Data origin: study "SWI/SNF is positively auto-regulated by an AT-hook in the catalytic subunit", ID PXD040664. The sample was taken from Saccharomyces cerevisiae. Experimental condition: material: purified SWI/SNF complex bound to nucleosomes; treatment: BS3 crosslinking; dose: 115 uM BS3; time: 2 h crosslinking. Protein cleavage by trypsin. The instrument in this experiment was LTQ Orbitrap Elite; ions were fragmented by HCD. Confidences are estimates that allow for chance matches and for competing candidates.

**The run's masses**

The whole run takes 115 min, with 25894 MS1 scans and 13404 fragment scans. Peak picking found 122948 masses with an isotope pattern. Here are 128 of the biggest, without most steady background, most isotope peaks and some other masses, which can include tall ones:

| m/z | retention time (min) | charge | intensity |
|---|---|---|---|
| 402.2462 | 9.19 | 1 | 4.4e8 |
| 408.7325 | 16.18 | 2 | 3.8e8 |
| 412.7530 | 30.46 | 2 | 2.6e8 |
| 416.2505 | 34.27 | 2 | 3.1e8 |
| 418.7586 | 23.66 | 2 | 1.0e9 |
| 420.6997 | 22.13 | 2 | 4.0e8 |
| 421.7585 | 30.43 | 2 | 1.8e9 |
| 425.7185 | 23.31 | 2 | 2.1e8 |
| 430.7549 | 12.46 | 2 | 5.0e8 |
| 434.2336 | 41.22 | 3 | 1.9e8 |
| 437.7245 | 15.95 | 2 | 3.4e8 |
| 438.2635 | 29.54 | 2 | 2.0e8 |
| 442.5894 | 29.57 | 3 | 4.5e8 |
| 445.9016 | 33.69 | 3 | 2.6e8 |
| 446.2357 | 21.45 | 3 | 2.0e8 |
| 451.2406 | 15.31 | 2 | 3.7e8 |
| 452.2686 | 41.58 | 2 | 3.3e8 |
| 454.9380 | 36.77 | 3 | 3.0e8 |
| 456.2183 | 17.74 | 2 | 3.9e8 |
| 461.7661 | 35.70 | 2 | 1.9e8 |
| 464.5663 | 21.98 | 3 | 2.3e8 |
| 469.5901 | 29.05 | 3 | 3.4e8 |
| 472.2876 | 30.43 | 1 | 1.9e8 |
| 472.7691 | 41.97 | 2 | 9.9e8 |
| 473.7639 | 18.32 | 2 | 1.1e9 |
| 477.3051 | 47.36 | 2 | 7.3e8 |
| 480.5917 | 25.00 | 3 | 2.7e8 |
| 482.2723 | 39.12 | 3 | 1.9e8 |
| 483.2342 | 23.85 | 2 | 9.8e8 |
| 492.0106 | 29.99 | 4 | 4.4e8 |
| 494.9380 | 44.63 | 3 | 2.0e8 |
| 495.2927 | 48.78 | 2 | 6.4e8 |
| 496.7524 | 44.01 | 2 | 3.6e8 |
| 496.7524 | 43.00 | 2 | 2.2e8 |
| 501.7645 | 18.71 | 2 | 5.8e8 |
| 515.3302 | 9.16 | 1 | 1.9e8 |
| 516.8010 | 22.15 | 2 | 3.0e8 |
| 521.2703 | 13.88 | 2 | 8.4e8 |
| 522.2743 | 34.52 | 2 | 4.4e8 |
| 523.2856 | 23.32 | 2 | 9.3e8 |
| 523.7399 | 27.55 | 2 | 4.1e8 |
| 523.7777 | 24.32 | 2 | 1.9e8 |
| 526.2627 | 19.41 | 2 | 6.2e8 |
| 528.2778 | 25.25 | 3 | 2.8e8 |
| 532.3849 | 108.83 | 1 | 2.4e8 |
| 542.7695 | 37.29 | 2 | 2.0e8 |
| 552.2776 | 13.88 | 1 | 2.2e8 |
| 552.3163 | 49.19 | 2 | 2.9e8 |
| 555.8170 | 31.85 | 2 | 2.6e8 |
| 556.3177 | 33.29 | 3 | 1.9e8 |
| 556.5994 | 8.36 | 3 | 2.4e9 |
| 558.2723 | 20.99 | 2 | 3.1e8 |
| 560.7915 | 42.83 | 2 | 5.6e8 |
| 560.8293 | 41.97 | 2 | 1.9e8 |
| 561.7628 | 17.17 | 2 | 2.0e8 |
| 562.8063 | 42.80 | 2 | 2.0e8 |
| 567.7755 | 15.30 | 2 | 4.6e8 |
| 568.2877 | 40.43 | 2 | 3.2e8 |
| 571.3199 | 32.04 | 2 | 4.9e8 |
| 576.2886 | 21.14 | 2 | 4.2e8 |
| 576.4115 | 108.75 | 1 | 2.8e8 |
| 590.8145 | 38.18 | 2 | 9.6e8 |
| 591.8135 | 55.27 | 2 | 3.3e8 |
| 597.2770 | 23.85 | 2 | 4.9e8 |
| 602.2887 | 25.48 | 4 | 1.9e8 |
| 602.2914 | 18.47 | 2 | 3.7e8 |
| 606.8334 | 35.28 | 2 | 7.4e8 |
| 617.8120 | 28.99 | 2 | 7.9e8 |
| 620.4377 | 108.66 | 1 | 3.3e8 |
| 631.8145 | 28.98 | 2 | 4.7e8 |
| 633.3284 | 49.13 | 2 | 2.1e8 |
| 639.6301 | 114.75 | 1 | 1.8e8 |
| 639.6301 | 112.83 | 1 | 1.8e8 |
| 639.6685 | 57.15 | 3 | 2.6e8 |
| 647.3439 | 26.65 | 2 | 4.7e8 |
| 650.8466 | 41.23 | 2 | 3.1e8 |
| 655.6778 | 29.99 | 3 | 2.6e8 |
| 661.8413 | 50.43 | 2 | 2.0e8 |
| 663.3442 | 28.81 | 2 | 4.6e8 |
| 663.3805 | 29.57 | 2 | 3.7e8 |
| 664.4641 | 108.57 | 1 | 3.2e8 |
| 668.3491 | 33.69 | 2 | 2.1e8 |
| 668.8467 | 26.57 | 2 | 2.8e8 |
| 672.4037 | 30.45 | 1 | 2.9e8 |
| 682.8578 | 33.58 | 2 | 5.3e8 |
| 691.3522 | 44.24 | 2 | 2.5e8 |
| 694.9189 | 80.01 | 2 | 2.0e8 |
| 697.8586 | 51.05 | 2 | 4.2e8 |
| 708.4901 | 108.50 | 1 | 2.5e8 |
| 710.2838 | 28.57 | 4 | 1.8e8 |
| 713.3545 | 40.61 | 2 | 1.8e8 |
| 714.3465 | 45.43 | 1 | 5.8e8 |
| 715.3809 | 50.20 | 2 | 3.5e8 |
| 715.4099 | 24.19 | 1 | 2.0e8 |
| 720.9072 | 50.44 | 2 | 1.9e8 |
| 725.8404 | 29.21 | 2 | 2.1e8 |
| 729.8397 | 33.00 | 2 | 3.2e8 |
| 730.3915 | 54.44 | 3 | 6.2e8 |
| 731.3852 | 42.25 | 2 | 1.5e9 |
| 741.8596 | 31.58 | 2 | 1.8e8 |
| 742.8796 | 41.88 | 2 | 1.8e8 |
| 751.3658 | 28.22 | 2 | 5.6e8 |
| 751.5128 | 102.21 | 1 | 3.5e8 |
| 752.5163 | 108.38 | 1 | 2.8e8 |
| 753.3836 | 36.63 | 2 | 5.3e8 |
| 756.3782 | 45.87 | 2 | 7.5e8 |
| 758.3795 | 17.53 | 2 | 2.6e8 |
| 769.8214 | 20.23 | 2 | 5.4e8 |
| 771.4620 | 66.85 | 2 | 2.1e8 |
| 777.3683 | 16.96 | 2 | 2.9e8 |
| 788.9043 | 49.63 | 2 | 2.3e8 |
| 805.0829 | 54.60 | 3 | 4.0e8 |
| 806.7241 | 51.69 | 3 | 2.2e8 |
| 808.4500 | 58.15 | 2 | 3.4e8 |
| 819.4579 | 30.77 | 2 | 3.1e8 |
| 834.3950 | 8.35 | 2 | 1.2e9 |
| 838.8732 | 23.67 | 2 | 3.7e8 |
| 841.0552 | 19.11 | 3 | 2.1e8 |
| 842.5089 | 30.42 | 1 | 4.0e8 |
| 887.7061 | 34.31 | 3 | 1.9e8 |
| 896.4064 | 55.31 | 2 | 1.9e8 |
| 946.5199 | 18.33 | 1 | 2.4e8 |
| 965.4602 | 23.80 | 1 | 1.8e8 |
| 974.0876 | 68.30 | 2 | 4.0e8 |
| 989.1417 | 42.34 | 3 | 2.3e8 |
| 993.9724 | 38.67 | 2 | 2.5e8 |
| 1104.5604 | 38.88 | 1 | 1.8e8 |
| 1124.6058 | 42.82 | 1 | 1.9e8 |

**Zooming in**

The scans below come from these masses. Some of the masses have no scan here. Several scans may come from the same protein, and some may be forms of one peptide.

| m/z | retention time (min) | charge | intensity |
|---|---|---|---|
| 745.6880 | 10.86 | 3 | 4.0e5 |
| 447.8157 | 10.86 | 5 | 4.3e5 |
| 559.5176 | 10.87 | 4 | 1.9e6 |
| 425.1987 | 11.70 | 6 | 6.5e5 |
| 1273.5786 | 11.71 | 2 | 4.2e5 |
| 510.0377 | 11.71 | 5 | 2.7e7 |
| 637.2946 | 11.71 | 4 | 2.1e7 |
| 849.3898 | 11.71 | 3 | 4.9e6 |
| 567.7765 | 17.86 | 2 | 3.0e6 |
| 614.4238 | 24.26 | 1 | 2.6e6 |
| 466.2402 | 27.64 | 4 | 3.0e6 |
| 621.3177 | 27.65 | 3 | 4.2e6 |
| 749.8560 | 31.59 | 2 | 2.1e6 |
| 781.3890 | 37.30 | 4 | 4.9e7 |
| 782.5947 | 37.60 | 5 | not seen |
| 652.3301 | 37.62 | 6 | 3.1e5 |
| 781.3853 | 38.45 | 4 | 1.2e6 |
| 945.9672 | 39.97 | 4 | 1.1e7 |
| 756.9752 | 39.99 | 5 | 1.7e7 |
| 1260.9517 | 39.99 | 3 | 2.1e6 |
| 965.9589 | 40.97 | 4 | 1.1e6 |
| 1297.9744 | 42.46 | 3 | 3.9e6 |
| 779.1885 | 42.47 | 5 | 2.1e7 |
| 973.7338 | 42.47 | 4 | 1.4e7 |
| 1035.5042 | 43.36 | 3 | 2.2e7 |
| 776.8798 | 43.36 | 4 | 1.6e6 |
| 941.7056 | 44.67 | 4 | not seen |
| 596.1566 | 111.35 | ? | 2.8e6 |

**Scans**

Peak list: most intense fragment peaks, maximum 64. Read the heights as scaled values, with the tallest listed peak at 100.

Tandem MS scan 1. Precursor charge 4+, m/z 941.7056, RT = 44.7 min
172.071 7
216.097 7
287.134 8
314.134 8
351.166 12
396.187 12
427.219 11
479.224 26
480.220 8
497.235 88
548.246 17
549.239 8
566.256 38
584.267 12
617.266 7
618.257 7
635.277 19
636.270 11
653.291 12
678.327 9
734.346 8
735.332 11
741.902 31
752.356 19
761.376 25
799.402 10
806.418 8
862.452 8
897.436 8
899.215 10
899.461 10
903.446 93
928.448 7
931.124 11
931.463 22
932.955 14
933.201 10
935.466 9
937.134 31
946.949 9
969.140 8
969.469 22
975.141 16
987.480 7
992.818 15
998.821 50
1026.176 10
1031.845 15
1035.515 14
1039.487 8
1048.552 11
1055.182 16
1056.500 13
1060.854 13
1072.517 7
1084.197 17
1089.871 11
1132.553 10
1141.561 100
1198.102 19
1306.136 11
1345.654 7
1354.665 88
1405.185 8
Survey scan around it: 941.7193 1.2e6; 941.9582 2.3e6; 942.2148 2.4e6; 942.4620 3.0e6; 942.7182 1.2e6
Fragment matches:
  678.327 y6
  806.418 y7
  935.466 y8
  1048.552 y9
  931.463 y16++
  1035.515 y18++
  1141.561 y20++
  761.376 y20+++
  1198.102 y21++
  1306.136 y23++
  1354.665 y24++
  903.446 y24+++
  1405.185 y25++
  937.134 y25+++
  975.141 y26+++
  998.821 y27+++
  1031.845 y28+++
  1060.854 y29+++
  1089.871 y30+++
  396.187 b4
  497.235 b5
  584.267 b6
  1056.500 b11
  1132.553 y20-H2O++
  1345.654 y24-H2O++
  479.224 b5-H2O
  566.256 b6-H2O
  653.291 b7-H2O
  752.356 b8-H2O
  172.071 internal GN
  216.097 internal NT
  287.134 internal ANT
  314.134 internal PSE
  427.219 internal PSEI
Rank 1: [Gln->pyro-Glu]-QLGNTSSVANTPSEIPDAHKAEQEDIIEKTESVDK
P(correct): 0.99

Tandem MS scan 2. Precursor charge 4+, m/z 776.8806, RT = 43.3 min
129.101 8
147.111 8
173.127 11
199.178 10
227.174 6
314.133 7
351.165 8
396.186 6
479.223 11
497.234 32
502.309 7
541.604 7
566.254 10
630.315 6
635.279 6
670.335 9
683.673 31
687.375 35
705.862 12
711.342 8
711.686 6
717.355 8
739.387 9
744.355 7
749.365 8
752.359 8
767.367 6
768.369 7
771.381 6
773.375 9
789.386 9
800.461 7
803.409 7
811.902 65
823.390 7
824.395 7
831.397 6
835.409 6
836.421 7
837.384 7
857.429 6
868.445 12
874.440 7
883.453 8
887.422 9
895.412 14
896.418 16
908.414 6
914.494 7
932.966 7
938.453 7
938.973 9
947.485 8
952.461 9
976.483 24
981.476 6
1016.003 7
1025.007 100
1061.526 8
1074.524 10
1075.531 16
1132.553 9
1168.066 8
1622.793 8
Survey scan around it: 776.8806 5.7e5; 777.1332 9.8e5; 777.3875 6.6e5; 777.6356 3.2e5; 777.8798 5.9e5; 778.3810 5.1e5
Compared with scan 1, this peptide measures about 659.30 Da lighter. The peaks in common include that scan's b4 and b5. Shifted by that mass, divided by the ion's charge: that scan's y18++ to 705.862 (y12++ here), y20++ to 811.902 (y14++ here), y20+++ to 541.604 (y14+++ here), y21++ to 868.445 (y15++ here), y23++ to 976.483 (y17++ here).
Fragment matches:
  147.111 y1
  1074.524 y9
  705.862 y12++
  1622.793 y14
  811.902 y14++
  541.604 y14+++
  868.445 y15++
  932.966 y16++
  976.483 y17++
  1025.007 y18++
  683.673 y18+++
  1075.531 y19++
  717.355 y19+++
  1132.553 y20++
  1168.066 y21++
  396.186 b4
  497.234 b5
  744.355 b22+++
  129.101 y1-H2O
  857.429 y7-NH3
  479.223 b5-H2O
  566.254 b6-H2O
  752.359 b8-H2O
  823.390 b9-H2O
  199.178 internal II-CO
  227.174 internal II
  314.133 internal PSE
  824.395 b9-H2O isotope
Rank 1: [Gln->pyro-Glu]-QLGNTSSVANTPSEIPDAHKAEQEDIIEK
P(correct): 0.99

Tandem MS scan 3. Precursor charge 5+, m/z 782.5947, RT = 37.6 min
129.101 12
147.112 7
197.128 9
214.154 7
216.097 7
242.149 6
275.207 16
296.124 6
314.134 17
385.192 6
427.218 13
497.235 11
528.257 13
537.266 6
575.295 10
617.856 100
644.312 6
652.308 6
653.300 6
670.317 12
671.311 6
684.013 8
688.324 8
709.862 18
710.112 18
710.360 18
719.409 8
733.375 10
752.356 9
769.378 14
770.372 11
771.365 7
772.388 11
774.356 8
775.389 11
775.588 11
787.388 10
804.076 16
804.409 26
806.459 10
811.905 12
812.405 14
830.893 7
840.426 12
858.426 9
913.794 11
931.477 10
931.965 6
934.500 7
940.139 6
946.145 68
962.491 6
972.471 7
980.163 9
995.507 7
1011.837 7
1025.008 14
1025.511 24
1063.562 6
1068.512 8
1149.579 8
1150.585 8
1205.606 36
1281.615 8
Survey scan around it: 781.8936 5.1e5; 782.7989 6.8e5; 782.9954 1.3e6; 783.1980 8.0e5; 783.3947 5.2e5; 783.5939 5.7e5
Fragment matches:
  147.112 y1
  275.207 y2
  1063.562 y9
  931.477 y16++
  995.507 y17++
  733.375 y19+++
  1205.606 y21++
  804.076 y21+++
  913.794 y24+++
  946.145 y25+++
  242.149 b2
  688.324 b7
  787.388 b8
  858.426 b9
  972.471 b10
  129.101 y1-H2O
  497.235 b5-NH3
  670.317 b7-H2O
  769.378 b8-H2O
  770.372 b8-NH3
  840.426 b9-H2O
  214.154 a2
  296.124 internal PSE-H2O
  314.134 internal PSE
  427.218 internal PSEI
  804.409 y21+++ isotope
Rank 1: QLGNTSSVANTPSEIPDAHKAEQEDIIEKTESVDKK
P(correct): 0.90

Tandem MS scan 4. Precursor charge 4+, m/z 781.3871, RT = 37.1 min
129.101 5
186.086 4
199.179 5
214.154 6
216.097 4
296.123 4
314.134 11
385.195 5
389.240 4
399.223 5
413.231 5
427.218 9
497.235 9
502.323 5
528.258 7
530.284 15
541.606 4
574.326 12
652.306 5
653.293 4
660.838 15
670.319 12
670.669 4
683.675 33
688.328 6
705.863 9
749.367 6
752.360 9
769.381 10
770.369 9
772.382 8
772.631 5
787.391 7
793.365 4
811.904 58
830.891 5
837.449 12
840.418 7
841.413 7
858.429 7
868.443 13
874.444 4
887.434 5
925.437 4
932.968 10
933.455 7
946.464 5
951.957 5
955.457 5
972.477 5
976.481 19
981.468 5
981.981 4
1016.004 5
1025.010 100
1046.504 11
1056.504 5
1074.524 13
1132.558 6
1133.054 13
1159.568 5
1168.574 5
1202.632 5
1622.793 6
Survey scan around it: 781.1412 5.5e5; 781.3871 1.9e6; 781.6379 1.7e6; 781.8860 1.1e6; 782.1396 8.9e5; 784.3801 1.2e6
Fragment matches:
  389.240 y3
  502.323 y4
  874.444 y7
  1074.524 y9
  1202.632 y10
  705.863 y12++
  1622.793 y14
  811.904 y14++
  541.606 y14+++
  868.443 y15++
  932.968 y16++
  976.481 y17++
  1025.010 y18++
  683.675 y18+++
  1132.558 y20++
  688.328 b7
  787.391 b8
  858.429 b9
  972.477 b10
  129.101 y1-H2O
  1159.568 y21-NH3++
  497.235 b5-NH3
  670.319 b7-H2O
  769.381 b8-H2O
  770.369 b8-NH3
  840.418 b9-H2O
  841.413 b9-NH3
  955.457 b10-NH3
  1056.504 b11-NH3
  951.957 b19-NH3++
  1016.004 b20-NH3++
  214.154 a2
  186.086 internal AN
  216.097 internal NT
  296.123 internal PSE-H2O
  314.134 internal PSE
  427.218 internal PSEI
  1133.054 y20++ isotope
Rank 1: QLGNTSSVANTPSEIPDAHKAEQEDIIEK via the M+1 peak
P(correct): 0.75
Could also be: QLGNTSSVAN[Deamidated]TPSEIPDAHKAEQEDIIEK, 0.10; something unlisted, 0.15
The extra dalton could be deamidation or an isotope peak.

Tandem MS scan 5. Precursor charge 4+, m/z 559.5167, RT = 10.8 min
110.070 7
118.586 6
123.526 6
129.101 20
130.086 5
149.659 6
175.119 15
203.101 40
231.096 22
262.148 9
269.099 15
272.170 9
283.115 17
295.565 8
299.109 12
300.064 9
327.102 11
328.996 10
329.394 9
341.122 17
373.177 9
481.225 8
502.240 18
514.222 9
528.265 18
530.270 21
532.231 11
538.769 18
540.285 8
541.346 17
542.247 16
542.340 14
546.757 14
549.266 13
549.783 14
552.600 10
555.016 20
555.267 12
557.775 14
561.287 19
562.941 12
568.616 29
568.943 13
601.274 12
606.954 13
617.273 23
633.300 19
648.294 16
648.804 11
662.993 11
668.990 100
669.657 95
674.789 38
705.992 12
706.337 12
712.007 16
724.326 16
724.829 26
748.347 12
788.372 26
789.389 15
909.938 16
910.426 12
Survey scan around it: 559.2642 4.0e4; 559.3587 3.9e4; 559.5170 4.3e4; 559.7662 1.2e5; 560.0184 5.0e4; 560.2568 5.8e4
Fragment matches:
  175.119 y1
  617.273 y10++
  674.789 y11++
  724.326 y12++
  788.372 y13++
  568.616 y14+++
  909.938 y15++
  606.954 y15+++
  668.990 y17+++
  712.007 y18+++
  231.096 b2
  532.231 b5
  514.222 b5-H2O
  203.101 a2
  555.016 p-H2O++++
  555.267 p-NH3++++
  724.829 y12++ isotope
Rank 1: TESVDKKVDSGEERNEQER
P(correct): 0.99

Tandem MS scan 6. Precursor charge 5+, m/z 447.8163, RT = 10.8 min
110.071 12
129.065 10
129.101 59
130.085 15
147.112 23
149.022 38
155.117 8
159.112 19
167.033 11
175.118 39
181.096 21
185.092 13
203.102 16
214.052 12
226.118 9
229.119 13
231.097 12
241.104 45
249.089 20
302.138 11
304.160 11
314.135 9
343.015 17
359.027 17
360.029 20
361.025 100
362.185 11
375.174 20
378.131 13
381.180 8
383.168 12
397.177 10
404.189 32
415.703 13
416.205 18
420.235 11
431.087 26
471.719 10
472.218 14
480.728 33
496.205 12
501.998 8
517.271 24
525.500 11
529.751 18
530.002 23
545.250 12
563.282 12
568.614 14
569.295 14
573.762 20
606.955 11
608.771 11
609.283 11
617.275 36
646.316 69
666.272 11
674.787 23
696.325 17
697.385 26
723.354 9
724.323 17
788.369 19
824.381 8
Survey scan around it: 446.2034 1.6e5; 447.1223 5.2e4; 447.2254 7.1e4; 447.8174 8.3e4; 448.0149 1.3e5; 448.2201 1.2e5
Same neutral mass as scan 5, in a different charge state and at about the same time. Recurring here: scan 5's b2, y1, y10++, y11++, y12++, y13++, y14+++ and y15+++.
Fragment matches:
  175.118 y1
  304.160 y2
  416.205 y6++
  480.728 y7++
  545.250 y8++
  573.762 y9++
  617.275 y10++
  674.787 y11++
  724.323 y12++
  788.369 y13++
  568.614 y14+++
  606.955 y15+++
  231.097 b2
  471.719 y7-H2O++
  472.218 y7-NH3++
  666.272 y11-NH3++
  203.102 a2
Rank 1: TESVDKKVDSGEERNEQER
P(correct): 0.99

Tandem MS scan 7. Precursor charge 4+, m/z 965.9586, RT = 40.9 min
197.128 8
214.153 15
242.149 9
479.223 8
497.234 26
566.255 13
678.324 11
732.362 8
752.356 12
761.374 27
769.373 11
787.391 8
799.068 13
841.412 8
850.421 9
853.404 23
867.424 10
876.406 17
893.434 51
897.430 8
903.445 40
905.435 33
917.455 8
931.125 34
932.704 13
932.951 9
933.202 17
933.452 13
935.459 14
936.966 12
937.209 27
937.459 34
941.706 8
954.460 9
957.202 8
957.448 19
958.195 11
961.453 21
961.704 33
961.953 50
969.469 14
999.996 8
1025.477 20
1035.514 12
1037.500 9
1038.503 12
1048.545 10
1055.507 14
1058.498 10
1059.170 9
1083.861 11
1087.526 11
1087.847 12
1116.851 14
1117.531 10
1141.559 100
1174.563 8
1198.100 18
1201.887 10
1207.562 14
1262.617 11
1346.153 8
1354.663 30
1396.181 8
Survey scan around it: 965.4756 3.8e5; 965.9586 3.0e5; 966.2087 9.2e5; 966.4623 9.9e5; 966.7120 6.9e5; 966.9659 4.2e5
Relative to scan 1, the neutral mass is about 97.01 Da heavier. The peaks in common include that scan's y8, y9, y18++, y20++, y20+++, y21++, y24++ and y24+++.
Fragment matches:
  678.324 y6
  935.459 y8
  1048.545 y9
  867.424 y15++
  999.996 y17++
  1035.514 y18++
  1141.559 y20++
  761.374 y20+++
  1198.100 y21++
  799.068 y21+++
  1262.617 y22++
  1354.663 y24++
  903.445 y24+++
  1025.477 y27+++
  1058.498 y28+++
  242.149 b2
  787.391 b8
  917.455 y8-H2O
  1346.153 y24-NH3++
  1396.181 y25-H3PO4++
  497.234 b5-NH3
  769.373 b8-H2O
  841.412 b9-NH3
  954.460 b10-H2O
  1055.507 b11-H3PO4
  214.153 a2
  961.453 p-H2O++++
  961.704 p-NH3++++
  961.953 p-NH3++++ isotope
Rank 1: QLGNTSSVANT[Phospho]PSEIPDAHKAEQEDIIEKTESVDK
P(correct): 0.85
Could also be: something unlisted, 0.15

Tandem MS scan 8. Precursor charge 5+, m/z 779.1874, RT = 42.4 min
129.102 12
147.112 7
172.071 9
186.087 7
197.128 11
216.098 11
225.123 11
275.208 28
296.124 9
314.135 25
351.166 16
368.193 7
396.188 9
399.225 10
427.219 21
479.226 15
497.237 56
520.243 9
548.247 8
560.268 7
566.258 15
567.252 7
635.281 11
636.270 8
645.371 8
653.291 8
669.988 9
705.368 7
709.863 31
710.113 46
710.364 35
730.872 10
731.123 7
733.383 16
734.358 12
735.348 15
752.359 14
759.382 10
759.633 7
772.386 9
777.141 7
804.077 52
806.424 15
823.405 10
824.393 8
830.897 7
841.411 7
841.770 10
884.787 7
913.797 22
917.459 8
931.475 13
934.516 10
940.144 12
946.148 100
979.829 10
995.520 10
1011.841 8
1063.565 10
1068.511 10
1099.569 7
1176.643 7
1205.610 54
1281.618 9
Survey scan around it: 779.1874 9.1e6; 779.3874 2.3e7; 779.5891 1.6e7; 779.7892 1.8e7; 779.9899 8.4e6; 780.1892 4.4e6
Compared with scan 3, the neutral mass is about 17.04 Da lighter. Shared peaks include scan 3's y9, y16++, y17++, y19+++, y21++, y21+++, y24+++ and y25+++.
Fragment matches:
  147.112 y1
  275.208 y2
  806.424 y7
  934.516 y8
  1063.565 y9
  1176.643 y10
  645.371 y11++
  931.475 y16++
  995.520 y17++
  1099.569 y19++
  733.383 y19+++
  1205.610 y21++
  804.077 y21+++
  841.770 y22+++
  884.787 y23+++
  913.797 y24+++
  946.148 y25+++
  979.829 y26+++
  225.123 b2
  396.188 b4
  497.237 b5
  841.411 b9
  129.102 y1-H2O
  479.226 b5-H2O
  566.258 b6-H2O
  653.291 b7-H2O
  752.359 b8-H2O
  197.128 a2
  368.193 a4
  172.071 internal GN
  186.087 internal AN
  216.098 internal NT
  296.124 internal PSE-H2O
  314.135 internal PSE
  427.219 internal PSEI
Rank 1: [Gln->pyro-Glu]-QLGNTSSVANTPSEIPDAHKAEQEDIIEKTESVDKK
P(correct): 0.99

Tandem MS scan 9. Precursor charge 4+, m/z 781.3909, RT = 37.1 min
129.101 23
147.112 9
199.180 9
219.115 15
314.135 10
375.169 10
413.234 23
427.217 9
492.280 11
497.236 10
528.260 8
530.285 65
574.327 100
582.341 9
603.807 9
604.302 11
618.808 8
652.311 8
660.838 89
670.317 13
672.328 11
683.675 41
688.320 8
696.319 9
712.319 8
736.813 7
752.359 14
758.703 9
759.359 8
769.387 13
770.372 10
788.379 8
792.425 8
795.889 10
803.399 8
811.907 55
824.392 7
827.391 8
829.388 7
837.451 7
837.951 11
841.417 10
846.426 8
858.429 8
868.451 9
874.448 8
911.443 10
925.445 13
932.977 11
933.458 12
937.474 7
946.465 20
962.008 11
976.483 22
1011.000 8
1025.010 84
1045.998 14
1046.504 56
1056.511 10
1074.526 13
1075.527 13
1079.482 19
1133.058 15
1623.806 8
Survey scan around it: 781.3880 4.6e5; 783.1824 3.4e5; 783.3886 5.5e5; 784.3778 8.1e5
Fragment matches:
  147.112 y1
  874.448 y7
  1074.526 y9
  811.907 y14++
  868.451 y15++
  932.977 y16++
  976.483 y17++
  1025.010 y18++
  683.675 y18+++
  1075.527 y19++
  688.320 b7
  858.429 b9
  129.101 y1-H2O
  803.399 y14-NH3++
  497.236 b5-NH3
  670.317 b7-H2O
  769.387 b8-H2O
  770.372 b8-NH3
  841.417 b9-NH3
  1056.511 b11-NH3
  314.135 internal PSE
  427.217 internal PSEI
Rank 1: QLGNTSSVANTPSEIPDAHKAEQEDIIEK via the M+1 peak
P(correct): 0.75
Could also be: QLGNTSSVAN[Deamidated]TPSEIPDAHKAEQEDIIEK, 0.15
The extra dalton could be deamidation or an isotope peak.

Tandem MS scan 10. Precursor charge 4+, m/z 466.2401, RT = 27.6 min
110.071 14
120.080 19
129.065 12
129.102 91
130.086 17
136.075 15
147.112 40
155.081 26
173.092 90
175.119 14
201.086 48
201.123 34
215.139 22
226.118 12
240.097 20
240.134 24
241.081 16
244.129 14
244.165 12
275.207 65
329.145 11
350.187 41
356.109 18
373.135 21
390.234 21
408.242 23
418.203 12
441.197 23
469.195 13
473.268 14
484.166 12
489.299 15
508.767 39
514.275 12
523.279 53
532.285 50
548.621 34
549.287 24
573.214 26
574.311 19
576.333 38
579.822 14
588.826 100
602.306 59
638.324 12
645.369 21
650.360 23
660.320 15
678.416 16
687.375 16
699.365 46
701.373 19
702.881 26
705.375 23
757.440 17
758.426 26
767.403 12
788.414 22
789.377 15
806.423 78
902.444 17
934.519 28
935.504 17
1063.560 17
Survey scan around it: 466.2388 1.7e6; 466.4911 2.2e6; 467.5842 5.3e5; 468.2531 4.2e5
Against scan 3, the neutral mass is about 2047.01 Da lighter. The peaks in common include that scan's y1, y2 and y9.
Fragment matches:
  147.112 y1
  275.207 y2
  390.234 y3
  489.299 y4
  576.333 y5
  705.375 y6
  806.423 y7
  934.519 y8
  1063.560 y9
  532.285 y9++
  588.826 y10++
  645.369 y11++
  702.881 y12++
  767.403 y13++
  201.086 b2
  329.145 b3
  573.214 b5
  129.102 y1-H2O
  130.086 y1-NH3
  788.414 y7-H2O
  523.279 y9-H2O++
  579.822 y10-H2O++
  173.092 a2
  244.129 internal DK
  373.135 internal QED
Rank 1: AEQEDIIEKTESVDKK
P(correct): 0.99

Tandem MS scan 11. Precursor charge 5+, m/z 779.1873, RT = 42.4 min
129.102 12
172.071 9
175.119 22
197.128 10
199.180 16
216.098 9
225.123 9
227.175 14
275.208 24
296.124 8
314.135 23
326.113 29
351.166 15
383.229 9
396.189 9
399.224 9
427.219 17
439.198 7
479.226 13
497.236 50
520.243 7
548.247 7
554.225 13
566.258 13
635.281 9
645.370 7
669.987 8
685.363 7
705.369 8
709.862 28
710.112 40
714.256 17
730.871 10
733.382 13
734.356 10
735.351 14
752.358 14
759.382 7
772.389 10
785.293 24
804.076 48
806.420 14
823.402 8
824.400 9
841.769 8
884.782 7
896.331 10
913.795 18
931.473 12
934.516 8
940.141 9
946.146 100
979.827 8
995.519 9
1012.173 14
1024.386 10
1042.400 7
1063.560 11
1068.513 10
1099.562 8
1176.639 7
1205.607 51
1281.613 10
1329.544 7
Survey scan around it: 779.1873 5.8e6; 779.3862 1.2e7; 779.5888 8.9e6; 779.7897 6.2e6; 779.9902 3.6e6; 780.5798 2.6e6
Same precursor as scan 8 and at about the same time. Shared peaks include scan 8's y19+++, y21++, y21+++, y22+++, y23+++, y24+++, y25+++ and y26+++.
Fragment matches:
  275.208 y2
  705.369 y6
  806.420 y7
  934.516 y8
  1063.560 y9
  1176.639 y10
  645.370 y11++
  931.473 y16++
  995.519 y17++
  1099.562 y19++
  733.382 y19+++
  1205.607 y21++
  804.076 y21+++
  841.769 y22+++
  884.782 y23+++
  913.795 y24+++
  946.146 y25+++
  979.827 y26+++
  225.123 b2
  396.189 b4
  497.236 b5
  129.102 y1-H2O
  479.226 b5-H2O
  566.258 b6-H2O
  752.358 b8-H2O
  823.402 b9-H2O
  197.128 a2
  172.071 internal GN
  199.180 internal II-CO
  216.098 internal NT
  227.175 internal II
  296.124 internal PSE-H2O
  314.135 internal PSE
  427.219 internal PSEI
  824.400 b9-H2O isotope
Rank 1: [Gln->pyro-Glu]-QLGNTSSVANTPSEIPDAHKAEQEDIIEKTESVDKK
P(correct): 0.99

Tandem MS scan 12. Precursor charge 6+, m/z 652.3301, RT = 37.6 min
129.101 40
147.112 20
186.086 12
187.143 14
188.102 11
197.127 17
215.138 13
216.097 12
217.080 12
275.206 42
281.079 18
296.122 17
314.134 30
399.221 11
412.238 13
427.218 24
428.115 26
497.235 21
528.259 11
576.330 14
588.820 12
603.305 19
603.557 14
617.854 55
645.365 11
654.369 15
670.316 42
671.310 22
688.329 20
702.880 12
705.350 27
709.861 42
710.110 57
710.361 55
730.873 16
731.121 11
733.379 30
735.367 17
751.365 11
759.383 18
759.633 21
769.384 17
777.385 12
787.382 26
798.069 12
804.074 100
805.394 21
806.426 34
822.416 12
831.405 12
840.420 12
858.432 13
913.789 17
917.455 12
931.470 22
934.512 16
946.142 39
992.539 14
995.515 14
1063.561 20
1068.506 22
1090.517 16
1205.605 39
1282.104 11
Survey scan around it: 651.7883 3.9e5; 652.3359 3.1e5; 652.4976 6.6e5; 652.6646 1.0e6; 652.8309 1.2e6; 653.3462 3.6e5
The same neutral mass as scan 3, at another charge and at about the same time. The peaks in common include scan 3's y9, y16++, y17++, y19+++, y21++, y21+++, y24+++ and y25+++.
Fragment matches:
  147.112 y1
  275.206 y2
  576.330 y5
  806.426 y7
  934.512 y8
  1063.561 y9
  588.820 y10++
  645.365 y11++
  702.880 y12++
  931.470 y16++
  995.515 y17++
  733.379 y19+++
  1205.605 y21++
  804.074 y21+++
  913.789 y24+++
  946.142 y25+++
  688.329 b7
  787.382 b8
  858.432 b9
  129.101 y1-H2O
  822.416 y14-H2O++
  497.235 b5-NH3
  670.316 b7-H2O
  769.384 b8-H2O
  840.420 b9-H2O
  186.086 internal AN
  188.102 internal NT-CO
  216.097 internal NT
  217.080 internal SE
  296.122 internal PSE-H2O
  314.134 internal PSE
  427.218 internal PSEI
Rank 1: QLGNTSSVANTPSEIPDAHKAEQEDIIEKTESVDKK
P(correct): 0.99

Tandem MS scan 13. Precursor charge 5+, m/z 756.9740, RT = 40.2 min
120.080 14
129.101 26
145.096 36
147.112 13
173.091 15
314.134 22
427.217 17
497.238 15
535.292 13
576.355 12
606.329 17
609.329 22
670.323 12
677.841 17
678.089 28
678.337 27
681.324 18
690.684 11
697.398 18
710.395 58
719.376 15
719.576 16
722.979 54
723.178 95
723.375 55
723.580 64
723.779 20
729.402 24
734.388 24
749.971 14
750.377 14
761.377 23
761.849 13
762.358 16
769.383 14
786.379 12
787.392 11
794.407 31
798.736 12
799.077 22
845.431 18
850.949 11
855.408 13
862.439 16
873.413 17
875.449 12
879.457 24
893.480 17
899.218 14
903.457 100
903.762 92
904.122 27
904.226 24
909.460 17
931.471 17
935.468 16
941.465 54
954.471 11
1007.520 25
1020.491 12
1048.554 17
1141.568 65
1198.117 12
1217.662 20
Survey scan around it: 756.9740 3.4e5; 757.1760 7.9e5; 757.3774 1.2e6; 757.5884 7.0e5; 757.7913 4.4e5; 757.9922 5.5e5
Relative to scan 1, the neutral mass is about 17.04 Da heavier. Shared peaks include that scan's y6, y8, y9, y16++, y20++, y20+++, y21++ and y24+++.
Fragment matches:
  147.112 y1
  678.337 y6
  935.468 y8
  1048.554 y9
  931.471 y16++
  690.684 y18+++
  1141.568 y20++
  761.377 y20+++
  1198.117 y21++
  799.077 y21+++
  903.457 y24+++
  787.392 b8
  129.101 y1-H2O
  497.238 b5-NH3
  670.323 b7-H2O
  769.383 b8-H2O
  954.471 b10-H2O
  314.134 internal PSE
  427.217 internal PSEI
Rank 1: QLGNTSSVANTPSEIPDAHKAEQEDIIEKTESVDK
P(correct): 0.90

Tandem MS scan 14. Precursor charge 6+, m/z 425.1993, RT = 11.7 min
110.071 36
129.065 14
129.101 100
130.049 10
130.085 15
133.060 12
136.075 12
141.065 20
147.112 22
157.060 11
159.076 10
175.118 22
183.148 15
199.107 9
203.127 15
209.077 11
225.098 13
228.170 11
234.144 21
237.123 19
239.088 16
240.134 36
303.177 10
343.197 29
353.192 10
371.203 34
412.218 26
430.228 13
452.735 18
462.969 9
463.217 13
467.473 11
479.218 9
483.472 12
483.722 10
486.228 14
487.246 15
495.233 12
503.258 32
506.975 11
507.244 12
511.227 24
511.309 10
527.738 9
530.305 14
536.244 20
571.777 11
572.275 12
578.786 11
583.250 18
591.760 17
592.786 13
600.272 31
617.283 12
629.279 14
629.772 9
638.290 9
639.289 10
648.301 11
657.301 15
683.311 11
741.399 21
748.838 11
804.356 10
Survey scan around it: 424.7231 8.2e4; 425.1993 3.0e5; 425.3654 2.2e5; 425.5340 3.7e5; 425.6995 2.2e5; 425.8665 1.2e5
Fragment matches:
  147.112 y1
  234.144 y2
  371.203 y3
  486.228 y4
  600.272 y5
  511.227 y12+++
  228.170 b2
  343.197 b3
  430.228 b4
  487.246 b5
  129.101 y1-H2O
  130.085 y1-NH3
  353.192 y3-H2O
  583.250 y5-NH3
  683.311 y6-CH4SO
  629.279 y10-NH3++
  412.218 b4-H2O
  110.071 immonium H
Rank 1: KVDSGEERNEQEREIM[Oxidation]NDHSK
P(correct): 0.99

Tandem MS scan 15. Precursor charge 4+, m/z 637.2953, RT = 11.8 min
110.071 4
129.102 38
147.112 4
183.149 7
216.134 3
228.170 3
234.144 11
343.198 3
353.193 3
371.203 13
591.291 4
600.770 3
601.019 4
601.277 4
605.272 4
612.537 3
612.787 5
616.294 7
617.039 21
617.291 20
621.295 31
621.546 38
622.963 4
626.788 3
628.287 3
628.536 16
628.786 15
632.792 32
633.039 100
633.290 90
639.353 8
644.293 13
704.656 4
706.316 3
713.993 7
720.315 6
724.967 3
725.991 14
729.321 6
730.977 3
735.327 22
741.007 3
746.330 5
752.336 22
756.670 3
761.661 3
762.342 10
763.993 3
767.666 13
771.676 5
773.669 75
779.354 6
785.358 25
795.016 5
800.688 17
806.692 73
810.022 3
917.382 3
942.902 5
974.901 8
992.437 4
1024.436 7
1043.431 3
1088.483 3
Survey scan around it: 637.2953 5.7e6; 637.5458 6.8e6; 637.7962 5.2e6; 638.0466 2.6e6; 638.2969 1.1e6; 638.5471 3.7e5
Same neutral mass as scan 14, in a different charge state and at about the same time. The peaks in common include scan 14's b2, b3, y1, y2 and y3.
Fragment matches:
  147.112 y1
  234.144 y2
  371.203 y3
  601.277 y14+++
  644.293 y15+++
  706.316 y17+++
  735.327 y18+++
  773.669 y19+++
  806.692 y20+++
  605.272 y20++++
  228.170 b2
  343.198 b3
  616.294 b6
  1088.483 b18++
  725.991 b18+++
  771.676 b19+++
  800.688 b20+++
  129.102 y1-H2O
  216.134 y2-H2O
  353.193 y3-H2O
  628.786 y10-H2O++
  628.287 b11-NH3++
  621.295 p-CH4SO++++
  632.792 p-H2O++++
  633.039 p-NH3++++
  110.071 immonium H
  621.546 p-CH4SO++++ isotope
  633.290 p-NH3++++ isotope
Rank 1: KVDSGEERNEQEREIM[Oxidation]NDHSK
P(correct): 0.99

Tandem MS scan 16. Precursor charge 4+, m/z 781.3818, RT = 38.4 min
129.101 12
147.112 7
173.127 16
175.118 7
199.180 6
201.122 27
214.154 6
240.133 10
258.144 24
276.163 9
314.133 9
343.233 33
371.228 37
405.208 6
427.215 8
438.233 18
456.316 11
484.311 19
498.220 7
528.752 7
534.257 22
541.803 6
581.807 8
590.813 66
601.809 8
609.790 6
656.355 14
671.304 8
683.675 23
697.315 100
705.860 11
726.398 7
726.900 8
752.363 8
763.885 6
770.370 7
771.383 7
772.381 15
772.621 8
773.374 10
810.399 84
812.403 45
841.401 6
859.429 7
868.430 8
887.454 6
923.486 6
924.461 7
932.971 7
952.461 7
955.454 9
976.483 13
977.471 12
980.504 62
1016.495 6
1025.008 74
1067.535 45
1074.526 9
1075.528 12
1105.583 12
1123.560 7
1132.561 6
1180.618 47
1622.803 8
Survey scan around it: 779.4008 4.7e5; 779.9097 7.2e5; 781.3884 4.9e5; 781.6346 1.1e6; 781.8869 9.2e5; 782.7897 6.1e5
Compared with scan 2, this peptide measures about 18.00 Da heavier. The peaks in common include scan 2's y1, y12++, y14, y15++, y16++, y17++, y19++ and y20++.
Fragment matches:
  147.112 y1
  601.809 y10++
  705.860 y12++
  1622.803 y14
  868.430 y15++
  932.971 y16++
  976.483 y17++
  1075.528 y19++
  1132.561 y20++
  859.429 b9
  1074.526 b11
  1025.008 b20++
  683.675 b20+++
  129.101 y1-H2O
  258.144 y2-H2O
  371.228 y3-H2O
  484.311 y4-H2O
  924.461 y16-NH3++
  1123.560 y20-H2O++
  498.220 b5-NH3
  671.304 b7-H2O
  770.370 b8-H2O
  841.401 b9-H2O
  955.454 b10-H2O
  1016.495 b20-NH3++
  214.154 a2
  314.133 internal PSE
Rank 1: QLGN[Deamidated]TSSVANTPSEIPDAHKAEQEDIIEK
P(correct): 0.55
Could also be: Q[Deamidated]LGNTSSVANTPSEIPDAHKAEQEDIIEK, 0.30; something unlisted, 0.15
Same sequence; the site is what is uncertain.

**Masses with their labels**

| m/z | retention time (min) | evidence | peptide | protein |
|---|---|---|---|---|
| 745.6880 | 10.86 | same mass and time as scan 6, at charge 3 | TESVDKKVDSGEERNEQER | SWI3 |
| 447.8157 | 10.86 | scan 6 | TESVDKKVDSGEERNEQER | SWI3 |
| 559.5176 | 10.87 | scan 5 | TESVDKKVDSGEERNEQER | SWI3 |
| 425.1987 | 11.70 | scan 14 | KVDSGEERNEQEREIM[Oxidation]NDHSK | SWI3 |
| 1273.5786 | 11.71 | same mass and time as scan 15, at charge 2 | KVDSGEERNEQEREIM[Oxidation]NDHSK | SWI3 |
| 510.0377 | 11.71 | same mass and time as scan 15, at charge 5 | KVDSGEERNEQEREIM[Oxidation]NDHSK | SWI3 |
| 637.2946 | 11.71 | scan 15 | KVDSGEERNEQEREIM[Oxidation]NDHSK | SWI3 |
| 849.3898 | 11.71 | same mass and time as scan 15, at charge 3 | KVDSGEERNEQEREIM[Oxidation]NDHSK | SWI3 |
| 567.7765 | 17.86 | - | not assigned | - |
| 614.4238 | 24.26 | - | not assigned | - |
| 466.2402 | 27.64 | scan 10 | AEQEDIIEKTESVDKK | SWI3 |
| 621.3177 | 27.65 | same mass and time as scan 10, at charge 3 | AEQEDIIEKTESVDKK | SWI3 |
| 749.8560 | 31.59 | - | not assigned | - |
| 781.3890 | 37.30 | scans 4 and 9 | QLGNTSSVANTPSEIPDAHKAEQEDIIEK via the M+1 peak (uncertain) | SWI3 |
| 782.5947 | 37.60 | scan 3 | QLGNTSSVANTPSEIPDAHKAEQEDIIEKTESVDKK | SWI3 |
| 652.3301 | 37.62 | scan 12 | QLGNTSSVANTPSEIPDAHKAEQEDIIEKTESVDKK | SWI3 |
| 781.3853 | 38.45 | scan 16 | QLGN[Deamidated]TSSVANTPSEIPDAHKAEQEDIIEK (site uncertain) | SWI3 |
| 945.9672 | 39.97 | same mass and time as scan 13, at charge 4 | QLGNTSSVANTPSEIPDAHKAEQEDIIEKTESVDK | SWI3 |
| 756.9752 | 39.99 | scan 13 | QLGNTSSVANTPSEIPDAHKAEQEDIIEKTESVDK | SWI3 |
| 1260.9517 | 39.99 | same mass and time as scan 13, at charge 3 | QLGNTSSVANTPSEIPDAHKAEQEDIIEKTESVDK | SWI3 |
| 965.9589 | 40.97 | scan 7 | QLGNTSSVANT[Phospho]PSEIPDAHKAEQEDIIEKTESVDK | SWI3 |
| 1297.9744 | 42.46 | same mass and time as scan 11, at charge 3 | [Gln->pyro-Glu]-QLGNTSSVANTPSEIPDAHKAEQEDIIEKTESVDKK | SWI3 |
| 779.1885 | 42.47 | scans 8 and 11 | [Gln->pyro-Glu]-QLGNTSSVANTPSEIPDAHKAEQEDIIEKTESVDKK | SWI3 |
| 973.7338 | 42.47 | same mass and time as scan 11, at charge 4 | [Gln->pyro-Glu]-QLGNTSSVANTPSEIPDAHKAEQEDIIEKTESVDKK | SWI3 |
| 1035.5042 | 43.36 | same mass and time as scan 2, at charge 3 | [Gln->pyro-Glu]-QLGNTSSVANTPSEIPDAHKAEQEDIIEK | SWI3 |
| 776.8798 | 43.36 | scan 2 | [Gln->pyro-Glu]-QLGNTSSVANTPSEIPDAHKAEQEDIIEK | SWI3 |
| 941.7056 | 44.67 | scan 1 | [Gln->pyro-Glu]-QLGNTSSVANTPSEIPDAHKAEQEDIIEKTESVDK | SWI3 |
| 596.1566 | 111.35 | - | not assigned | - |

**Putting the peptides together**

- Scans 1, 2, 3, 4, 5, 6, 7, 8, 9, 10, 11, 12, 13, 14, 15 and 16: 6 peptides of SWI/SNF complex subunit SWI3 (SWI3, P32591). These scans cover residues 225-280 of its 825 residues.